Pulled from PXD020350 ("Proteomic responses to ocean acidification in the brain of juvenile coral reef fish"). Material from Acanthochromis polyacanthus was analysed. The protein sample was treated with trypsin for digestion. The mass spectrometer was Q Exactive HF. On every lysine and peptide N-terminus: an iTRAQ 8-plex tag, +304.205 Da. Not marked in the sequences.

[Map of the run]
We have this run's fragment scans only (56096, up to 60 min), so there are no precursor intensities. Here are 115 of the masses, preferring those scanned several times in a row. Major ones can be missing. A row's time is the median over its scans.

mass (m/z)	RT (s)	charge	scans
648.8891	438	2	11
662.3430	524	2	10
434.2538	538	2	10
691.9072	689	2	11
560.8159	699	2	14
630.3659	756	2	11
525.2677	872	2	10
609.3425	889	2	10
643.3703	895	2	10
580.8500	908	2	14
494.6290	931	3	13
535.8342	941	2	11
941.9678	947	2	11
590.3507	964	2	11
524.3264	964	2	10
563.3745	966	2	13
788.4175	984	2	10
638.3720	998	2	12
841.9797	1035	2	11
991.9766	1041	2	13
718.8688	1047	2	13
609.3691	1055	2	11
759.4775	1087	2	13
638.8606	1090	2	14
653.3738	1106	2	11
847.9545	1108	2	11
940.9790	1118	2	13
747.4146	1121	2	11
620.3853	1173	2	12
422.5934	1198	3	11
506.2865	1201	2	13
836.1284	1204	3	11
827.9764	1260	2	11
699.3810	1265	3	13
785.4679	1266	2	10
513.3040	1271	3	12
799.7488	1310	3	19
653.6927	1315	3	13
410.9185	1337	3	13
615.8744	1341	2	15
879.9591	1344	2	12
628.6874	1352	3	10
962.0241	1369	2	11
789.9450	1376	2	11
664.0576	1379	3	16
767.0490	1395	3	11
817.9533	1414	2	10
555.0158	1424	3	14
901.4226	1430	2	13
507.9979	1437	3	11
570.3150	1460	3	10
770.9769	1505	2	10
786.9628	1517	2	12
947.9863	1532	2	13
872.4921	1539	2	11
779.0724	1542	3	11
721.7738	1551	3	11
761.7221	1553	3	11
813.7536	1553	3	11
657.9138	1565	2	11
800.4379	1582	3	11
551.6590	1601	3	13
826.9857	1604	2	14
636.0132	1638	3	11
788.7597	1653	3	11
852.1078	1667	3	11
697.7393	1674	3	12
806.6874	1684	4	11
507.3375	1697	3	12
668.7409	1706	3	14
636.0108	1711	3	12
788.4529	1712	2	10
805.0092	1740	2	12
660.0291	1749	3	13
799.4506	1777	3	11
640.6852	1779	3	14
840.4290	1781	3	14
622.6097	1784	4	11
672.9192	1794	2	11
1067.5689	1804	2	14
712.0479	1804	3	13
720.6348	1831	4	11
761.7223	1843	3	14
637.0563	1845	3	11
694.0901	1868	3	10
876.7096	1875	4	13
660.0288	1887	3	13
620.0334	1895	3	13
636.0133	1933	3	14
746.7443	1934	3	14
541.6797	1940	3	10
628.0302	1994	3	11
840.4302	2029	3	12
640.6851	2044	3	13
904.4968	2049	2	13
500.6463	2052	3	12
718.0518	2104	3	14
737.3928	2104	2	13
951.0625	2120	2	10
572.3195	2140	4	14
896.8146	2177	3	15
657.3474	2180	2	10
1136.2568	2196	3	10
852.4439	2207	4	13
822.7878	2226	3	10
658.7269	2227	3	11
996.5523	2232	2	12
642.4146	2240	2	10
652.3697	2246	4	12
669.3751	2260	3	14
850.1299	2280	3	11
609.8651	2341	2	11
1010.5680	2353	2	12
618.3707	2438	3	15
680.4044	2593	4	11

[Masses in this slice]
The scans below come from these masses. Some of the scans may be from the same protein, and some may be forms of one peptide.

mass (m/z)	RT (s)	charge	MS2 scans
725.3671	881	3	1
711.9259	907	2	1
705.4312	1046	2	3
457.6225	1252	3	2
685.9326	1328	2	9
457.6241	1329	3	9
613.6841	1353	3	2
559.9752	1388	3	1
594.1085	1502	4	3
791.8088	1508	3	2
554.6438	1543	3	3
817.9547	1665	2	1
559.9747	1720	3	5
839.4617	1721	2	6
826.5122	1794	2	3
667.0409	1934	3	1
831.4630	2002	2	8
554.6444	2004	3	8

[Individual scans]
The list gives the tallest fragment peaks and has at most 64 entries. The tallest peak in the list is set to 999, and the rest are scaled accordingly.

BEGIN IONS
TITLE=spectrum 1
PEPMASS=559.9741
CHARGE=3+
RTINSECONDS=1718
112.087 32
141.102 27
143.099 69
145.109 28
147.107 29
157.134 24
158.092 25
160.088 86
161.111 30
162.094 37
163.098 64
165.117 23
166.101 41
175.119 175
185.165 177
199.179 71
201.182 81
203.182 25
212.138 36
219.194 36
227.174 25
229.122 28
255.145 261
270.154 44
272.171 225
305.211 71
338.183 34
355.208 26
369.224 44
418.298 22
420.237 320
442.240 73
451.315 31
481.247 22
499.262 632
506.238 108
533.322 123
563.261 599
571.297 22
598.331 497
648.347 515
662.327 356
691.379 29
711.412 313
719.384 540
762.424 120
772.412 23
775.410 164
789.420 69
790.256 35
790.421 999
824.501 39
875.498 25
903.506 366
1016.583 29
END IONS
Likeliest peptide: DIDAAILVGSM(ox)PR
Chance of being right: 70%
Close rivals: DLDAAILVGSM(ox)PR (30%)
These differ only by I and L, which have the same mass.
Peak labels, assuming the first:
  112.087 imm R-NH3
  158.092 y1-NH3
  175.119 y1
  199.179 int(IL-CO)
  227.174 int(IL)
  255.145 y2-NH3
  272.171 y2
  305.211 whole tag
  355.208 y3-CH4SO
  420.237 b1
  442.240 y4-CH4SO
  499.262 y5-CH4SO
  506.238 y4
  533.322 b2
  563.261 y5
  598.331 y6-CH4SO
  648.347 b3
  662.327 y6
  711.412 y7-CH4SO
  719.384 b4
  762.424 a5
  772.412 b5-H2O
  775.410 y7
  790.421 b5
  824.501 y8-CH4SO
  903.506 b6
  1016.583 b7

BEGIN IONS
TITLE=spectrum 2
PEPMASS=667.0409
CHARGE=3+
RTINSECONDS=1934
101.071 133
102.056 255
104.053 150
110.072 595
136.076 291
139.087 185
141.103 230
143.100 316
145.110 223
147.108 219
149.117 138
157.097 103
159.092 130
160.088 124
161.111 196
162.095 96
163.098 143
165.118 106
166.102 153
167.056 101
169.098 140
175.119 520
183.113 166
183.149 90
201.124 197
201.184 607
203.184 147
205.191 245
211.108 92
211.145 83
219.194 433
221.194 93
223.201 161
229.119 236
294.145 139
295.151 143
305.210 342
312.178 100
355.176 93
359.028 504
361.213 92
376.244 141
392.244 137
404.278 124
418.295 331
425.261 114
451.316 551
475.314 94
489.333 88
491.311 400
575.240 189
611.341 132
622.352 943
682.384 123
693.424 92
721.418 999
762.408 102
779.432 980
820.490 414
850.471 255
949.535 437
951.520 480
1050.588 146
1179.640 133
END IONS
Likeliest peptide: SVMVVEVTAPAWLHR
Chance of being right: 99%
Peak labels:
  102.056 imm E
  104.053 imm M
  110.072 imm H
  141.103 int(AP-CO)
  159.092 imm W
  169.098 int(AP)
  175.119 y1
  183.113 int(VT-H2O)
  201.124 int(VT)
  211.108 int(VE-H2O)
  229.119 int(VE)
  295.151 y2-NH3
  305.210 whole tag
  312.178 y2
  355.176 int(PAW)
  392.244 b1
  425.261 y3
  491.311 b2
  611.341 y4
  622.352 b3
  682.384 y5
  693.424 a4
  721.418 b4
  762.408 y6-NH3
  779.432 y6
  820.490 b5
  850.471 y7
  949.535 b6
  951.520 y8
  1050.588 y9
  1179.640 y10

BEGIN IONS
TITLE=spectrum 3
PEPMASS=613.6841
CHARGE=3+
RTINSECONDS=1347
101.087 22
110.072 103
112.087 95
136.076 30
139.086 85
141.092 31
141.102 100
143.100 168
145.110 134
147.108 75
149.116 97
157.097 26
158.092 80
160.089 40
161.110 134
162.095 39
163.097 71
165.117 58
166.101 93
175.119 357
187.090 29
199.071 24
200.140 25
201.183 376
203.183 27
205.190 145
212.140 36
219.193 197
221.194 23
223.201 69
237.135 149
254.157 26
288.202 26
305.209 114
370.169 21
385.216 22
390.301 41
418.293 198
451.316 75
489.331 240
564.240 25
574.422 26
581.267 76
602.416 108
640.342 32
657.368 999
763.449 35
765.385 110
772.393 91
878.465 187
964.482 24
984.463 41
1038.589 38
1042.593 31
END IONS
Likeliest peptide: IAIPRPDDPSANIR
Chance of being right: 99%
Peak labels:
  112.087 imm R-NH3
  158.092 y1-NH3
  175.119 y1
  288.202 y2
  305.209 whole tag
  370.169 int(PSAN)
  385.216 y3-NH3
  390.301 a1
  418.293 b1
  489.331 b2
  574.422 a3
  581.267 int(PRPDD)
  602.416 b3
  640.342 y6-NH3
  657.368 y6
  772.393 y7
  984.463 y9

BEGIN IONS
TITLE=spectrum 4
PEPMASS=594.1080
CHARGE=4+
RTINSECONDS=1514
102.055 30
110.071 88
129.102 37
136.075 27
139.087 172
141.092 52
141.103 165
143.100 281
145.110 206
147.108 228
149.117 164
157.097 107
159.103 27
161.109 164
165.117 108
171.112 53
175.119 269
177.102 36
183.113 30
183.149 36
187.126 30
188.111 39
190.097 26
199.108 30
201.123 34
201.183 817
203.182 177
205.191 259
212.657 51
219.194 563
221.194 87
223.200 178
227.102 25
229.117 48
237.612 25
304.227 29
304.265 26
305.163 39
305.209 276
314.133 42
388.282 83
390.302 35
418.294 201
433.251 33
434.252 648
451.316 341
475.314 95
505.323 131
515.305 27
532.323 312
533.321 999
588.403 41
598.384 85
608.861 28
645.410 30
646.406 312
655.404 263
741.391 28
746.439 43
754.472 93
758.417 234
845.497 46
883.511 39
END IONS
Likeliest peptide: EVIPTDKVEVGFK
Chance of being right: 99%
Peak labels:
  102.055 imm E
  305.209 whole tag
  314.133 int(PTD)
  433.251 y5-H2O++
  434.252 b1
  451.316 y1
  505.323 a2
  515.305 b2-H2O
  533.321 b2
  598.384 y2
  646.406 b3
  655.404 y3
  754.472 y4
  845.497 int(PTDKV)
  883.511 y5

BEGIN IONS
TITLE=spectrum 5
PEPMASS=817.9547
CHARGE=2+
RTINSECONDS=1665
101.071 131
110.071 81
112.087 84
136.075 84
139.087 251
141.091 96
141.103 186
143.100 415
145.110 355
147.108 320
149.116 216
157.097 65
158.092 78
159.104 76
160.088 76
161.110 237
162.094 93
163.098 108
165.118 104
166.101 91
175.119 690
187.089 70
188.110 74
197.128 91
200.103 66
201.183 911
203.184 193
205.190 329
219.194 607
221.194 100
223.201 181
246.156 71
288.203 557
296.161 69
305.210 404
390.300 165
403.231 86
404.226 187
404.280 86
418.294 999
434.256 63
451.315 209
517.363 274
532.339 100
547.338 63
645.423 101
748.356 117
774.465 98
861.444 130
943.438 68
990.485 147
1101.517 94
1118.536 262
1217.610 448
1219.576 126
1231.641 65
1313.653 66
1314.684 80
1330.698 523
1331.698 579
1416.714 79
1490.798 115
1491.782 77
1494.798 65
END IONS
Likeliest peptide: LVQELSQETGAR
Chance of being right: 99%
Peak labels:
  101.071 imm Q
  112.087 imm R-NH3
  158.092 y1-NH3
  175.119 y1
  246.156 y2
  305.210 whole tag
  390.300 a1
  404.226 y4
  418.294 b1
  517.363 b2
  645.423 b3
  748.356 y7
  774.465 b4
  861.444 y8
  990.485 y9
  1101.517 y10-NH3
  1118.536 y10
  1217.610 y11

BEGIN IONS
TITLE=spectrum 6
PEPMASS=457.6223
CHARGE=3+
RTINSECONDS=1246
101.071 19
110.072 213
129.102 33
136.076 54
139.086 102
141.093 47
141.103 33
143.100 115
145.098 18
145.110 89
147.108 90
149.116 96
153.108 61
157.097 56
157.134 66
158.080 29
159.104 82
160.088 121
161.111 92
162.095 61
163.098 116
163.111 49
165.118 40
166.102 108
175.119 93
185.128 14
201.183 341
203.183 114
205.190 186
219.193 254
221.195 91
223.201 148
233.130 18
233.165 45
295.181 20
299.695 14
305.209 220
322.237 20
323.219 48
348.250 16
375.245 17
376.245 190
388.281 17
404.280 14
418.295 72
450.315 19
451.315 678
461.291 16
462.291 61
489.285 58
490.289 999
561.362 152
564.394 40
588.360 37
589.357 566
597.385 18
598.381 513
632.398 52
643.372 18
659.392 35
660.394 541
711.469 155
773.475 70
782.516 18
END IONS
Likeliest peptide: ANVAIFK
Chance of being right: 99%
Peak labels:
  157.134 int(AI-CO)
  185.128 int(AI)
  299.695 y2++
  305.209 whole tag
  348.250 a1
  376.245 b1
  451.315 y1
  462.291 a2
  490.289 b2
  561.362 a3
  589.357 b3
  598.381 y2
  632.398 a4
  643.372 b4-NH3
  660.394 b4
  711.469 y3
  773.475 b5

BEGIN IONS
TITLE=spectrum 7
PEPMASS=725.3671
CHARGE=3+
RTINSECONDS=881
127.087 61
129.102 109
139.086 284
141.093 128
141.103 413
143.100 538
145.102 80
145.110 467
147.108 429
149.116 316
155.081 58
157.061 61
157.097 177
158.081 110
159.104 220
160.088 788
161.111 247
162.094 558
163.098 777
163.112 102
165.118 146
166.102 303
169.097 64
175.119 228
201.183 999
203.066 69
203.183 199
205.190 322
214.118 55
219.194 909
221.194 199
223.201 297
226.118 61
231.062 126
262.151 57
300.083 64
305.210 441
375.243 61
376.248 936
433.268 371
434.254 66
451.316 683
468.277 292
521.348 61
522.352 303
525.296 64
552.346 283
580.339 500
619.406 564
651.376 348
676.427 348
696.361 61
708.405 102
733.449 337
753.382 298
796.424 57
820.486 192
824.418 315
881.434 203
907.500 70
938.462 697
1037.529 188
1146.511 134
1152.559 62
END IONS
Likeliest peptide: YGGGGGAGGVDDSSGGPAK
Chance of being right: 99%
Peak labels:
  214.118 int(GGV)
  226.118 int(GPA)
  305.210 whole tag
  451.316 y1
  468.277 b1
  522.352 y2
  525.296 b2
  619.406 y3
  676.427 y4
  696.361 b5
  733.449 y5
  753.382 b6
  796.424 a7
  820.486 y6
  824.418 b7
  881.434 b8
  938.462 b9
  1037.529 b10
  1152.559 b11

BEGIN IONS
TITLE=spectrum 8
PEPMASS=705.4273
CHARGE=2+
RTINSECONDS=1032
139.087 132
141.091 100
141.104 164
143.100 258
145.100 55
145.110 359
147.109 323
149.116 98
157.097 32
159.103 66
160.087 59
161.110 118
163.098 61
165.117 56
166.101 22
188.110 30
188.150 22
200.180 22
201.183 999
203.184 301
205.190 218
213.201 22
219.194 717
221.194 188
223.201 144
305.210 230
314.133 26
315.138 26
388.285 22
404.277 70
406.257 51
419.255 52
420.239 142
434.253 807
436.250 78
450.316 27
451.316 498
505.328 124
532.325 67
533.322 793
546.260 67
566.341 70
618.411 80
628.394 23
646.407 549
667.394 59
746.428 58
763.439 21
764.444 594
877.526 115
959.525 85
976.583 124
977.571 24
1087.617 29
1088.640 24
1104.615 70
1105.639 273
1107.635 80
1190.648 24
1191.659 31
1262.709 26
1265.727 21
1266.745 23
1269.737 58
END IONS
Against scan 4, the neutral mass is about 963.56 Da lighter. Recurring here: scan 4's b1, b2, b3 and y1.
Likeliest peptide: EVIPTDK
Chance of being right: 99%
Peak labels:
  305.210 whole tag
  314.133 int(PTD)
  406.257 a1
  434.253 b1
  451.316 y1
  505.328 a2
  533.322 b2
  566.341 y2
  618.411 a3
  628.394 b3-H2O
  646.407 b3
  667.394 y3
  746.428 y4-H2O
  764.444 y4
  877.526 y5
  959.525 b6
  976.583 y6

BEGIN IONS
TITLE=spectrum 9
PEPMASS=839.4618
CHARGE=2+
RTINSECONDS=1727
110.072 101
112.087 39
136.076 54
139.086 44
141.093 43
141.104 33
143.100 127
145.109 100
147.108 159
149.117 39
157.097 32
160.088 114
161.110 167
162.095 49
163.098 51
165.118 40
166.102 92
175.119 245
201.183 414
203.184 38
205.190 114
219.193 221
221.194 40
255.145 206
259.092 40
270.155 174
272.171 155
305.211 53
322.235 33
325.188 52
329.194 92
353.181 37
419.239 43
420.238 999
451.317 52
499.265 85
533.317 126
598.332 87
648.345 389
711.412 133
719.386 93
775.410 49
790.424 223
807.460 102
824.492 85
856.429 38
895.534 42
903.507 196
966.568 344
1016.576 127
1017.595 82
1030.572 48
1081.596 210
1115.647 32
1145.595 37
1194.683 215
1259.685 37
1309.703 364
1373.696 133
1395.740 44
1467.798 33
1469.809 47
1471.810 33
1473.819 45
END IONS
Likeliest peptide: DIDAAILVGSM(ox)PR
Chance of being right: 70%
Close rivals: DLDAAILVGSM(ox)PR (30%)
These differ only by I and L, which have the same mass.
Peak labels, assuming the first:
  112.087 imm R-NH3
  175.119 y1
  255.145 y2-NH3
  272.171 y2
  305.211 whole tag
  420.238 b1
  533.317 b2
  598.332 y6-CH4SO
  648.345 b3
  711.412 y7-CH4SO
  719.386 b4
  775.410 y7
  790.424 b5
  807.460 precursor-CH4SO++
  824.492 y8-CH4SO
  895.534 y9-CH4SO
  903.507 b6
  966.568 y10-CH4SO
  1016.576 b7
  1030.572 y10
  1081.596 y11-CH4SO
  1115.647 b8
  1145.595 y11
  1194.683 y12-CH4SO

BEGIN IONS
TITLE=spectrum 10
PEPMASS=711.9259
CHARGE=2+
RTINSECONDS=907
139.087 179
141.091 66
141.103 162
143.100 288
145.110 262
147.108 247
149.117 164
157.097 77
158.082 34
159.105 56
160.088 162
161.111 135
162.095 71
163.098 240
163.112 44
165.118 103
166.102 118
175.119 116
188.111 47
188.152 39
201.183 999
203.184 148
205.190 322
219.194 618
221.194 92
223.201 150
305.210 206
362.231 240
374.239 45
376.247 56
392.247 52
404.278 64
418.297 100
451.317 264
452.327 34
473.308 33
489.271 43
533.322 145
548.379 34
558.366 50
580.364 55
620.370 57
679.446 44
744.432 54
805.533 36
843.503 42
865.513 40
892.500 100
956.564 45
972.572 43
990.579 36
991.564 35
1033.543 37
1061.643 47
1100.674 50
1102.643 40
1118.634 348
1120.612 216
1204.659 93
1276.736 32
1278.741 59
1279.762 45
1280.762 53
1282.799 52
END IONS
Likeliest peptide: GPVGEVEK
Chance of being right: 80%
Peak labels:
  362.231 b1
  451.317 y1
  558.366 b3
  580.364 y2
  679.446 y3
  744.432 b5
  843.503 b6
  865.513 y5
  1061.643 y7

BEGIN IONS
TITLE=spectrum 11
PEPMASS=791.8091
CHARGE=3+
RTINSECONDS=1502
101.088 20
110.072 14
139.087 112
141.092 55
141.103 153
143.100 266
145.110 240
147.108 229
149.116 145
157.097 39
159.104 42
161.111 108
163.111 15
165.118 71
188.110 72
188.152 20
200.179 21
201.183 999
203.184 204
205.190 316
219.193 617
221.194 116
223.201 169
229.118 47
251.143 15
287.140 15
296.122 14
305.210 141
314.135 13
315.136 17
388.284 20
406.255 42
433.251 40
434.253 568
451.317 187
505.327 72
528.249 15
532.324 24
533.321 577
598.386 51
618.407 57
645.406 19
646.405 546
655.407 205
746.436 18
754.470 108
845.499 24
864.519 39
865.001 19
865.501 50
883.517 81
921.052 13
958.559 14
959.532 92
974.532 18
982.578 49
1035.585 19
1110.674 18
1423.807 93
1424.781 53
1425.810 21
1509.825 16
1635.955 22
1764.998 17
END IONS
The same neutral mass as scan 4, at another charge and at about the same time. Shared peaks include scan 4's b1, b2, b3, y1, y2, y3, y4 and y5.
Likeliest peptide: EVIPTDKVEVGFK
Chance of being right: 99%
Peak labels:
  296.122 int(PTD-H2O)
  305.210 whole tag
  314.135 int(PTD)
  406.255 a1
  434.253 b1
  451.317 y1
  505.327 a2
  533.321 b2
  598.386 y2
  618.407 a3
  646.405 b3
  655.407 y3
  746.436 int(PTDK)
  754.470 y4
  845.499 int(PTDKV)
  864.519 y10++
  865.501 y5-H2O
  883.517 y5
  921.052 y11++
  959.532 b6
  982.578 y6

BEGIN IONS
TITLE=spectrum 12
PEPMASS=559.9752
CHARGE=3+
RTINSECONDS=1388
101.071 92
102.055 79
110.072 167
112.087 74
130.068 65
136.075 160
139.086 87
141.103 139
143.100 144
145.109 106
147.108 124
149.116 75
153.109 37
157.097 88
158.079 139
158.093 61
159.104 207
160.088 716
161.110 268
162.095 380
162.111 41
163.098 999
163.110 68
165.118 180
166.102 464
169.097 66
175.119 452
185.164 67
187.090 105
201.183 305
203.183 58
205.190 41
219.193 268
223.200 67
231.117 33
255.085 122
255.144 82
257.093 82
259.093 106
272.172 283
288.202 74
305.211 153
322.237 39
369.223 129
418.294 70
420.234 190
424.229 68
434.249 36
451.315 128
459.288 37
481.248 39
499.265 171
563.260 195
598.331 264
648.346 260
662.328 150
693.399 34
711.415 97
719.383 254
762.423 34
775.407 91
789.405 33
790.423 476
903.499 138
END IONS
Likeliest peptide: DIDAAILVGSM(ox)PR
Chance of being right: 70%
Close rivals: DLDAAILVGSM(ox)PR (30%)
These differ only by I and L, which have the same mass.
Peak labels, assuming the first:
  112.087 imm R-NH3
  158.093 y1-NH3
  175.119 y1
  255.144 y2-NH3
  272.172 y2
  305.211 whole tag
  420.234 b1
  563.260 y5
  598.331 y6-CH4SO
  648.346 b3
  662.328 y6
  711.415 y7-CH4SO
  719.383 b4
  762.423 a5
  775.407 y7
  790.423 b5
  903.499 b6

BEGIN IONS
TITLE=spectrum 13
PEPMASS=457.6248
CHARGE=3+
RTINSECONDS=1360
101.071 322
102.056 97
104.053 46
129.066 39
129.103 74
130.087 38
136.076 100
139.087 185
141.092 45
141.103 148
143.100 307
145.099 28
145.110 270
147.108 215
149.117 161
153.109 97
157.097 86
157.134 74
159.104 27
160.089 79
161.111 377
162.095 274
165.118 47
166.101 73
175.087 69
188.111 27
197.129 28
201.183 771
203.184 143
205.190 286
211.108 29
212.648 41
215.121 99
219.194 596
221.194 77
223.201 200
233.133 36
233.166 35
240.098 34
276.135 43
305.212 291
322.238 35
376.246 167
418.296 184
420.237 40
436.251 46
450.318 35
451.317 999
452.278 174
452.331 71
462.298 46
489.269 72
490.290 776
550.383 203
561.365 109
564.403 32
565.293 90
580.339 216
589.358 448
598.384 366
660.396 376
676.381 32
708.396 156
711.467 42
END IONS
Same precursor as scan 6, but 2 min later. Shared peaks include scan 6's b1, b2, b3, b4, y1, y2 and y3.
Likeliest peptide: ANVAIFK
Chance of being right: 99%
Peak labels:
  305.212 whole tag
  376.246 b1
  451.317 y1
  462.298 a2
  490.290 b2
  561.365 a3
  589.358 b3
  598.384 y2
  660.396 b4
  711.467 y3

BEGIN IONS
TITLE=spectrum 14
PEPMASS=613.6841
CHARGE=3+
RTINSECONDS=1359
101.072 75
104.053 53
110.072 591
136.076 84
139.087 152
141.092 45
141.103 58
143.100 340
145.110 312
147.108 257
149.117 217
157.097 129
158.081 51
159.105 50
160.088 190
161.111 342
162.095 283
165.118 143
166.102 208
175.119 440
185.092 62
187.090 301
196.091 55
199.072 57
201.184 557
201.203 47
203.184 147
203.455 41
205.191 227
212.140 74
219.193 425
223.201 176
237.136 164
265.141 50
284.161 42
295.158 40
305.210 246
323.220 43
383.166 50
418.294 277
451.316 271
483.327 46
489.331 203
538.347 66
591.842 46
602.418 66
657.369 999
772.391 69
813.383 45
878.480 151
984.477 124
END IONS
Same precursor as scan 3 and at about the same time. The peaks in common include scan 3's b1, b2, b3, y1, y6, y7 and y9.
Likeliest peptide: IAIPRPDDPSANIR
Chance of being right: 99%
Peak labels:
  175.119 y1
  418.294 b1
  489.331 b2
  591.842 b8++
  602.418 b3
  657.369 y6
  772.391 y7
  984.477 y9

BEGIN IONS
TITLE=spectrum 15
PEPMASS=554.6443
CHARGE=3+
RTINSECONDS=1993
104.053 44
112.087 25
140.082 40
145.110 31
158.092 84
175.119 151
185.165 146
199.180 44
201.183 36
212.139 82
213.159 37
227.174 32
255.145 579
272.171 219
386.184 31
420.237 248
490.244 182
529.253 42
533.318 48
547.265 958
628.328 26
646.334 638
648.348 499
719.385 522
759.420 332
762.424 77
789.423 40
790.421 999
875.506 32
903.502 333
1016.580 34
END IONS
Likeliest peptide: DIDAAILVGSMPR
Chance of being right: 70%
Close rivals: DLDAAILVGSMPR (30%)
These differ only by I and L, which have the same mass.
Peak labels, assuming the first:
  104.053 imm M
  112.087 imm R-NH3
  158.092 y1-NH3
  175.119 y1
  185.165 int(LV-CO)
  199.180 int(IL-CO)
  213.159 int(LV)
  227.174 int(IL)
  255.145 y2-NH3
  272.171 y2
  386.184 y3-NH3
  420.237 b1
  490.244 y4
  529.253 y5-H2O
  533.318 b2
  547.265 y5
  628.328 y6-H2O
  646.334 y6
  648.348 b3
  719.385 b4
  759.420 y7
  762.424 a5
  790.421 b5
  875.506 a6
  903.502 b6
  1016.580 b7

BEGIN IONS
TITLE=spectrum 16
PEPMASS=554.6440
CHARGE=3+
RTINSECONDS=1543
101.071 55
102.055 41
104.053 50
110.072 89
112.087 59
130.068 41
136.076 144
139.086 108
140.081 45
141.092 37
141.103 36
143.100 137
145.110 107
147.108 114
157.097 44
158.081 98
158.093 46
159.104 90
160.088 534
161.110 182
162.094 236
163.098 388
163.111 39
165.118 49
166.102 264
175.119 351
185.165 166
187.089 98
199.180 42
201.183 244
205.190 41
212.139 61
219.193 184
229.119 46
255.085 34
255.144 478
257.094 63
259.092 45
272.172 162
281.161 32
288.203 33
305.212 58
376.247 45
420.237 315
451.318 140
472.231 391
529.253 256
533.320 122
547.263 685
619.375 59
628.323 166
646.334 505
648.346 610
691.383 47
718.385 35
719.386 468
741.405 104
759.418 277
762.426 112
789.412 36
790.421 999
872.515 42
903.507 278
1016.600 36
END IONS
Likeliest peptide: DIDAAILVGSMPR
Chance of being right: 70%
Close rivals: DLDAAILVGSMPR (30%)
These differ only by I and L, which have the same mass.
Peak labels, assuming the first:
  104.053 imm M
  112.087 imm R-NH3
  157.097 int(VG)
  158.093 y1-NH3
  175.119 y1
  229.119 int(ID)
  255.144 y2-NH3
  272.172 y2
  305.212 whole tag
  420.237 b1
  472.231 y4-H2O
  529.253 y5-H2O
  533.320 b2
  547.263 y5
  628.323 y6-H2O
  646.334 y6
  648.346 b3
  719.386 b4
  741.405 y7-H2O
  759.418 y7
  762.426 a5
  790.421 b5
  872.515 y8
  903.507 b6
  1016.600 b7

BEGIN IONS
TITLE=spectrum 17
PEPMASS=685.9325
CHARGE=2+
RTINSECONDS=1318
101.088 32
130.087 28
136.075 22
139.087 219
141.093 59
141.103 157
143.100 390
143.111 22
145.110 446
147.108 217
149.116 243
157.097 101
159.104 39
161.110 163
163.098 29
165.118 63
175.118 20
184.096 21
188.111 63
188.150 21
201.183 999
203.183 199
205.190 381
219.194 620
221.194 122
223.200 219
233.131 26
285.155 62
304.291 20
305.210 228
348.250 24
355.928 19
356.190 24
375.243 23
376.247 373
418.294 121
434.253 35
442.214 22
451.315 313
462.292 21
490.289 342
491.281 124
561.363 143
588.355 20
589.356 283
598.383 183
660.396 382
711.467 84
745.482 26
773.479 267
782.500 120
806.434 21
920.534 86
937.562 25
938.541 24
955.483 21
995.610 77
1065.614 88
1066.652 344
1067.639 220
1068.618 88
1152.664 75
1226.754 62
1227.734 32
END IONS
Same neutral mass as scan 13, in a different charge state. The peaks in common include scan 13's b1, b2, b3, b4, y1, y2 and y3.
Likeliest peptide: ANVAIFK
Chance of being right: 99%
Peak labels:
  285.155 int(NVA)
  305.210 whole tag
  348.250 a1
  376.247 b1
  451.315 y1
  462.292 a2
  490.289 b2
  561.363 a3
  589.356 b3
  598.383 y2
  660.396 b4
  711.467 y3
  745.482 a5
  773.479 b5
  782.500 y4
  920.534 b6
  995.610 y6

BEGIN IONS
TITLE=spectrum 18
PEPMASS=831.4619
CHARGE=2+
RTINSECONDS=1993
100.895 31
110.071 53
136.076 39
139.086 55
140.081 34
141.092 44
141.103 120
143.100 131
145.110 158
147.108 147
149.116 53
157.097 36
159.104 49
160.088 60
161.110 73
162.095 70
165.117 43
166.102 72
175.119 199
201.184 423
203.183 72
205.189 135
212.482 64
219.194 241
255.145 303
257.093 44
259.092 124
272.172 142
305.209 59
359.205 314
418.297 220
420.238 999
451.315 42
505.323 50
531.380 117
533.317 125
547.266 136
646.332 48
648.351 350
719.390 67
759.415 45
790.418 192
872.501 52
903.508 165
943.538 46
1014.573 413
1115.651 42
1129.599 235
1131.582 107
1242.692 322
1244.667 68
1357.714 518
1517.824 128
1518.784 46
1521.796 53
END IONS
Likeliest peptide: DIDAAILVGSMPR
Chance of being right: 70%
Close rivals: DLDAAILVGSMPR (30%)
These differ only by I and L, which have the same mass.
Peak labels, assuming the first:
  157.097 int(VG)
  175.119 y1
  255.145 y2-NH3
  272.172 y2
  305.209 whole tag
  420.238 b1
  505.323 a2
  533.317 b2
  547.266 y5
  646.332 y6
  648.351 b3
  719.390 b4
  759.415 y7
  790.418 b5
  872.501 y8
  903.508 b6
  943.538 y9
  1014.573 y10
  1115.651 b8
  1129.599 y11
  1242.692 y12

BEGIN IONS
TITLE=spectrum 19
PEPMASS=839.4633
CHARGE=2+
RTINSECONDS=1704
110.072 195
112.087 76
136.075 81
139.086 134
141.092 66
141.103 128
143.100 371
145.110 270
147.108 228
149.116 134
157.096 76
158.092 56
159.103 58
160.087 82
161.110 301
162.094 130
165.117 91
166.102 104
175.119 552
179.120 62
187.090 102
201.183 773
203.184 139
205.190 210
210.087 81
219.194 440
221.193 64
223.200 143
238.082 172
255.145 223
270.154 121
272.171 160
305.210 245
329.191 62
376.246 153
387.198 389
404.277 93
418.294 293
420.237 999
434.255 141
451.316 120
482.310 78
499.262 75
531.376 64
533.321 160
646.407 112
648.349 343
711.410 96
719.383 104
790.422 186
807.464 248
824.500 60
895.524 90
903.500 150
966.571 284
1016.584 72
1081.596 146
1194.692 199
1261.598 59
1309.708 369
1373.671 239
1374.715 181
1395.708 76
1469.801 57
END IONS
Likeliest peptide: DIDAAILVGSM(ox)PR
Chance of being right: 70%
Close rivals: DLDAAILVGSM(ox)PR (30%)
These differ only by I and L, which have the same mass.
Peak labels, assuming the first:
  112.087 imm R-NH3
  158.092 y1-NH3
  175.119 y1
  255.145 y2-NH3
  272.171 y2
  305.210 whole tag
  420.237 b1
  499.262 y5-CH4SO
  533.321 b2
  648.349 b3
  711.410 y7-CH4SO
  719.383 b4
  790.422 b5
  824.500 y8-CH4SO
  903.500 b6
  966.571 y10-CH4SO
  1016.584 b7
  1081.596 y11-CH4SO

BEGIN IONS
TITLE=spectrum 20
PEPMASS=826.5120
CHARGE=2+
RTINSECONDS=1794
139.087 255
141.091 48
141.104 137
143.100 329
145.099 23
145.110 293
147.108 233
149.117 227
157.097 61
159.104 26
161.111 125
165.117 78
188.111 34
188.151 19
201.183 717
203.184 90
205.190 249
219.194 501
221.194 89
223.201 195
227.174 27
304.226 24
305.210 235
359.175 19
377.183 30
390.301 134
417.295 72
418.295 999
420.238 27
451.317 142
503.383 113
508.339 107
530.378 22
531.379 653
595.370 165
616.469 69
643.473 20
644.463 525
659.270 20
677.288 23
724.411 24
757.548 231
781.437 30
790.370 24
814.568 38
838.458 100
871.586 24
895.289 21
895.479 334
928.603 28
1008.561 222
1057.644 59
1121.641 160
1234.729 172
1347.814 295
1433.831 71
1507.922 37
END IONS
Likeliest peptide: LILSDNQLK
Chance of being right: 35%
Peak labels:
  305.210 whole tag
  390.301 a1
  418.295 b1
  451.317 y1
  503.383 a2
  531.379 b2
  616.469 a3
  644.463 b3
  1008.561 y6
  1121.641 y7
  1234.729 y8

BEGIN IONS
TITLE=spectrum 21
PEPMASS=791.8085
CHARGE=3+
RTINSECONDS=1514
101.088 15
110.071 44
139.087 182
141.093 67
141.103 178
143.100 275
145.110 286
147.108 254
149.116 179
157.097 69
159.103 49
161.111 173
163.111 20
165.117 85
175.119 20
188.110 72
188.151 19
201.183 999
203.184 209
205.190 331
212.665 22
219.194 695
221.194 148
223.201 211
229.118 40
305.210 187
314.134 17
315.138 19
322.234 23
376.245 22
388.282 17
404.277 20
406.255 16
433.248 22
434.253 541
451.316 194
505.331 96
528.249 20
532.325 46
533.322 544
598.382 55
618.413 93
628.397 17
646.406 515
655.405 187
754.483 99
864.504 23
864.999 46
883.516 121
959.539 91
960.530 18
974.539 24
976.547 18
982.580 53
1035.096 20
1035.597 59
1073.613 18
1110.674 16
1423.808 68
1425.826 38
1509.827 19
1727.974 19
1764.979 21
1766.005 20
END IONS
Same neutral mass as scan 4, at another charge and at about the same time. The peaks in common include scan 4's b1, b2, b3, y1, y2, y3 and y5.
Likeliest peptide: EVIPTDKVEVGFK
Chance of being right: 99%
Peak labels:
  305.210 whole tag
  314.134 int(PTD)
  406.255 a1
  434.253 b1
  451.316 y1
  505.331 a2
  533.322 b2
  598.382 y2
  618.413 a3
  628.397 b3-H2O
  646.406 b3
  655.405 y3
  864.504 y10++
  864.999 y10++ iso1
  883.516 y5
  959.539 b6
  974.539 int(PTDKVE)
  982.580 y6

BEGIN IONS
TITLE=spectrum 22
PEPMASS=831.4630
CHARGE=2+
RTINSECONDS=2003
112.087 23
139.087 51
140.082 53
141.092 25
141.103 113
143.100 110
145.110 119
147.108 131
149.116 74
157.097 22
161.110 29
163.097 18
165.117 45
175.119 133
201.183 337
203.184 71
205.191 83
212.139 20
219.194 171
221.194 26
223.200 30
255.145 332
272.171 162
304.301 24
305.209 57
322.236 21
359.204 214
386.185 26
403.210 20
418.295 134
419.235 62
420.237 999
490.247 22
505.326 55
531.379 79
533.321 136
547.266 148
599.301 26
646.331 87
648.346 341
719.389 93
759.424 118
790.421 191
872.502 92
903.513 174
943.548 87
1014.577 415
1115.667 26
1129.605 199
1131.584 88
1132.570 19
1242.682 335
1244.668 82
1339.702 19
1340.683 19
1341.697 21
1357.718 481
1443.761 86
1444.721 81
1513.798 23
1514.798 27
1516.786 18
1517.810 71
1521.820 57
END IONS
Likeliest peptide: DIDAAILVGSMPR
Chance of being right: 70%
Close rivals: DLDAAILVGSMPR (30%)
These differ only by I and L, which have the same mass.
Peak labels, assuming the first:
  112.087 imm R-NH3
  157.097 int(VG)
  175.119 y1
  255.145 y2-NH3
  272.171 y2
  386.185 y3-NH3
  403.210 y3
  420.237 b1
  490.247 y4
  505.326 a2
  533.321 b2
  547.266 y5
  646.331 y6
  648.346 b3
  719.389 b4
  759.424 y7
  790.421 b5
  872.502 y8
  903.513 b6
  943.548 y9
  1014.577 y10
  1115.667 b8
  1129.605 y11
  1242.682 y12

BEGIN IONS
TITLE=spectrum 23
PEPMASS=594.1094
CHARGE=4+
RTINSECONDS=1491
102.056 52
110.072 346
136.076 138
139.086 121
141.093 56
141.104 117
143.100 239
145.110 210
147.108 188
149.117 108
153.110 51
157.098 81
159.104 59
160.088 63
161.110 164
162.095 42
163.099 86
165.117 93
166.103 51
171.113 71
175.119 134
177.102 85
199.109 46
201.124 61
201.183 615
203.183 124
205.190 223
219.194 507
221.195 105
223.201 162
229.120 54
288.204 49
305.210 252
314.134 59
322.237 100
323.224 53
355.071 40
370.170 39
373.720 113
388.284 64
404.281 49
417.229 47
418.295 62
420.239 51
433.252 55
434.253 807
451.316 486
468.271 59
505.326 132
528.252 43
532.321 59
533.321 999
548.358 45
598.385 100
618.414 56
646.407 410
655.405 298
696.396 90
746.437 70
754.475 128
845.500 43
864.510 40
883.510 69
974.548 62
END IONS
The same neutral mass as scan 11, at another charge and at about the same time. Recurring here: scan 11's b2, b3, y1, y2, y3, y4, y5 and y10++.
Likeliest peptide: EVIPTDKVEVGFK
Chance of being right: 99%
Peak labels:
  102.056 imm E
  305.210 whole tag
  314.134 int(PTD)
  433.252 y5-H2O++
  434.253 b1
  451.316 y1
  505.326 a2
  533.321 b2
  598.385 y2
  618.414 a3
  646.407 b3
  655.405 y3
  754.475 y4
  845.500 int(PTDKV)
  864.510 y10++
  883.510 y5
  974.548 int(PTDKVE)

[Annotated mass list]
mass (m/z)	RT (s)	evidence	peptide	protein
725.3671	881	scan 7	YGGGGGAGGVDDSSGGPAK	Vigilin (A0A3Q1G9U4)
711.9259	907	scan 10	GPVGEVEK (uncertain)	Vigilin (A0A3Q1G9U4), if the peptide is right
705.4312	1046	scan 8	EVIPTDK	Malate dehydrogenase (A0A3Q1GRH1)
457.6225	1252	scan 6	ANVAIFK	Malate dehydrogenase (A0A3Q1GRH1)
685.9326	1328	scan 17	ANVAIFK	Malate dehydrogenase (A0A3Q1GRH1)
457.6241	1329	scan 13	ANVAIFK	Malate dehydrogenase (A0A3Q1GRH1)
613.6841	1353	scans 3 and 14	IAIPRPDDPSANIR	Vigilin (A0A3Q1G9U4)
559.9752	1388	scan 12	DIDAAILVGSM(ox)PR (I or L uncertain)	Malate dehydrogenase (A0A3Q1GRH1)
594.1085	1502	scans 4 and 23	EVIPTDKVEVGFK	Malate dehydrogenase (A0A3Q1GRH1)
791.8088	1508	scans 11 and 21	EVIPTDKVEVGFK	Malate dehydrogenase (A0A3Q1GRH1)
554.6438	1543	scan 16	DIDAAILVGSMPR (I or L uncertain)	Malate dehydrogenase (A0A3Q1GRH1)
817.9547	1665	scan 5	LVQELSQETGAR	Vigilin (A0A3Q1G9U4)
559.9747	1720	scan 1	DIDAAILVGSM(ox)PR (I or L uncertain)	Malate dehydrogenase (A0A3Q1GRH1)
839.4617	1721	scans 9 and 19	DIDAAILVGSM(ox)PR (I or L uncertain)	Malate dehydrogenase (A0A3Q1GRH1)
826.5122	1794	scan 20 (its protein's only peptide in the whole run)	LILSDNQLK (only a guess)	Podocan (A0A3Q1GR69), if the peptide is right (rests on one peptide)
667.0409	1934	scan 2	SVMVVEVTAPAWLHR	Vigilin (A0A3Q1G9U4)
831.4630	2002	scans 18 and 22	DIDAAILVGSMPR (I or L uncertain)	Malate dehydrogenase (A0A3Q1GRH1)
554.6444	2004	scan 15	DIDAAILVGSMPR (I or L uncertain)	Malate dehydrogenase (A0A3Q1GRH1)

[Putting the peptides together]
- Scans 1, 4, 6, 8, 9, 11, 12, 13, 15, 16, 17, 18, 19, 21, 22 and 23: 4 peptides of Malate dehydrogenase (A0A3Q1GRH1). These scans cover residues 84-109 and 121-127 of its 350 residues.
- Scans 2, 3, 5, 7 and 14: 4 peptides of Vigilin (A0A3Q1G9U4). These scans cover residues 182-195, 242-253, 361-375 and 1205-1223 of its 1268 residues. Scan 10 may belong here too.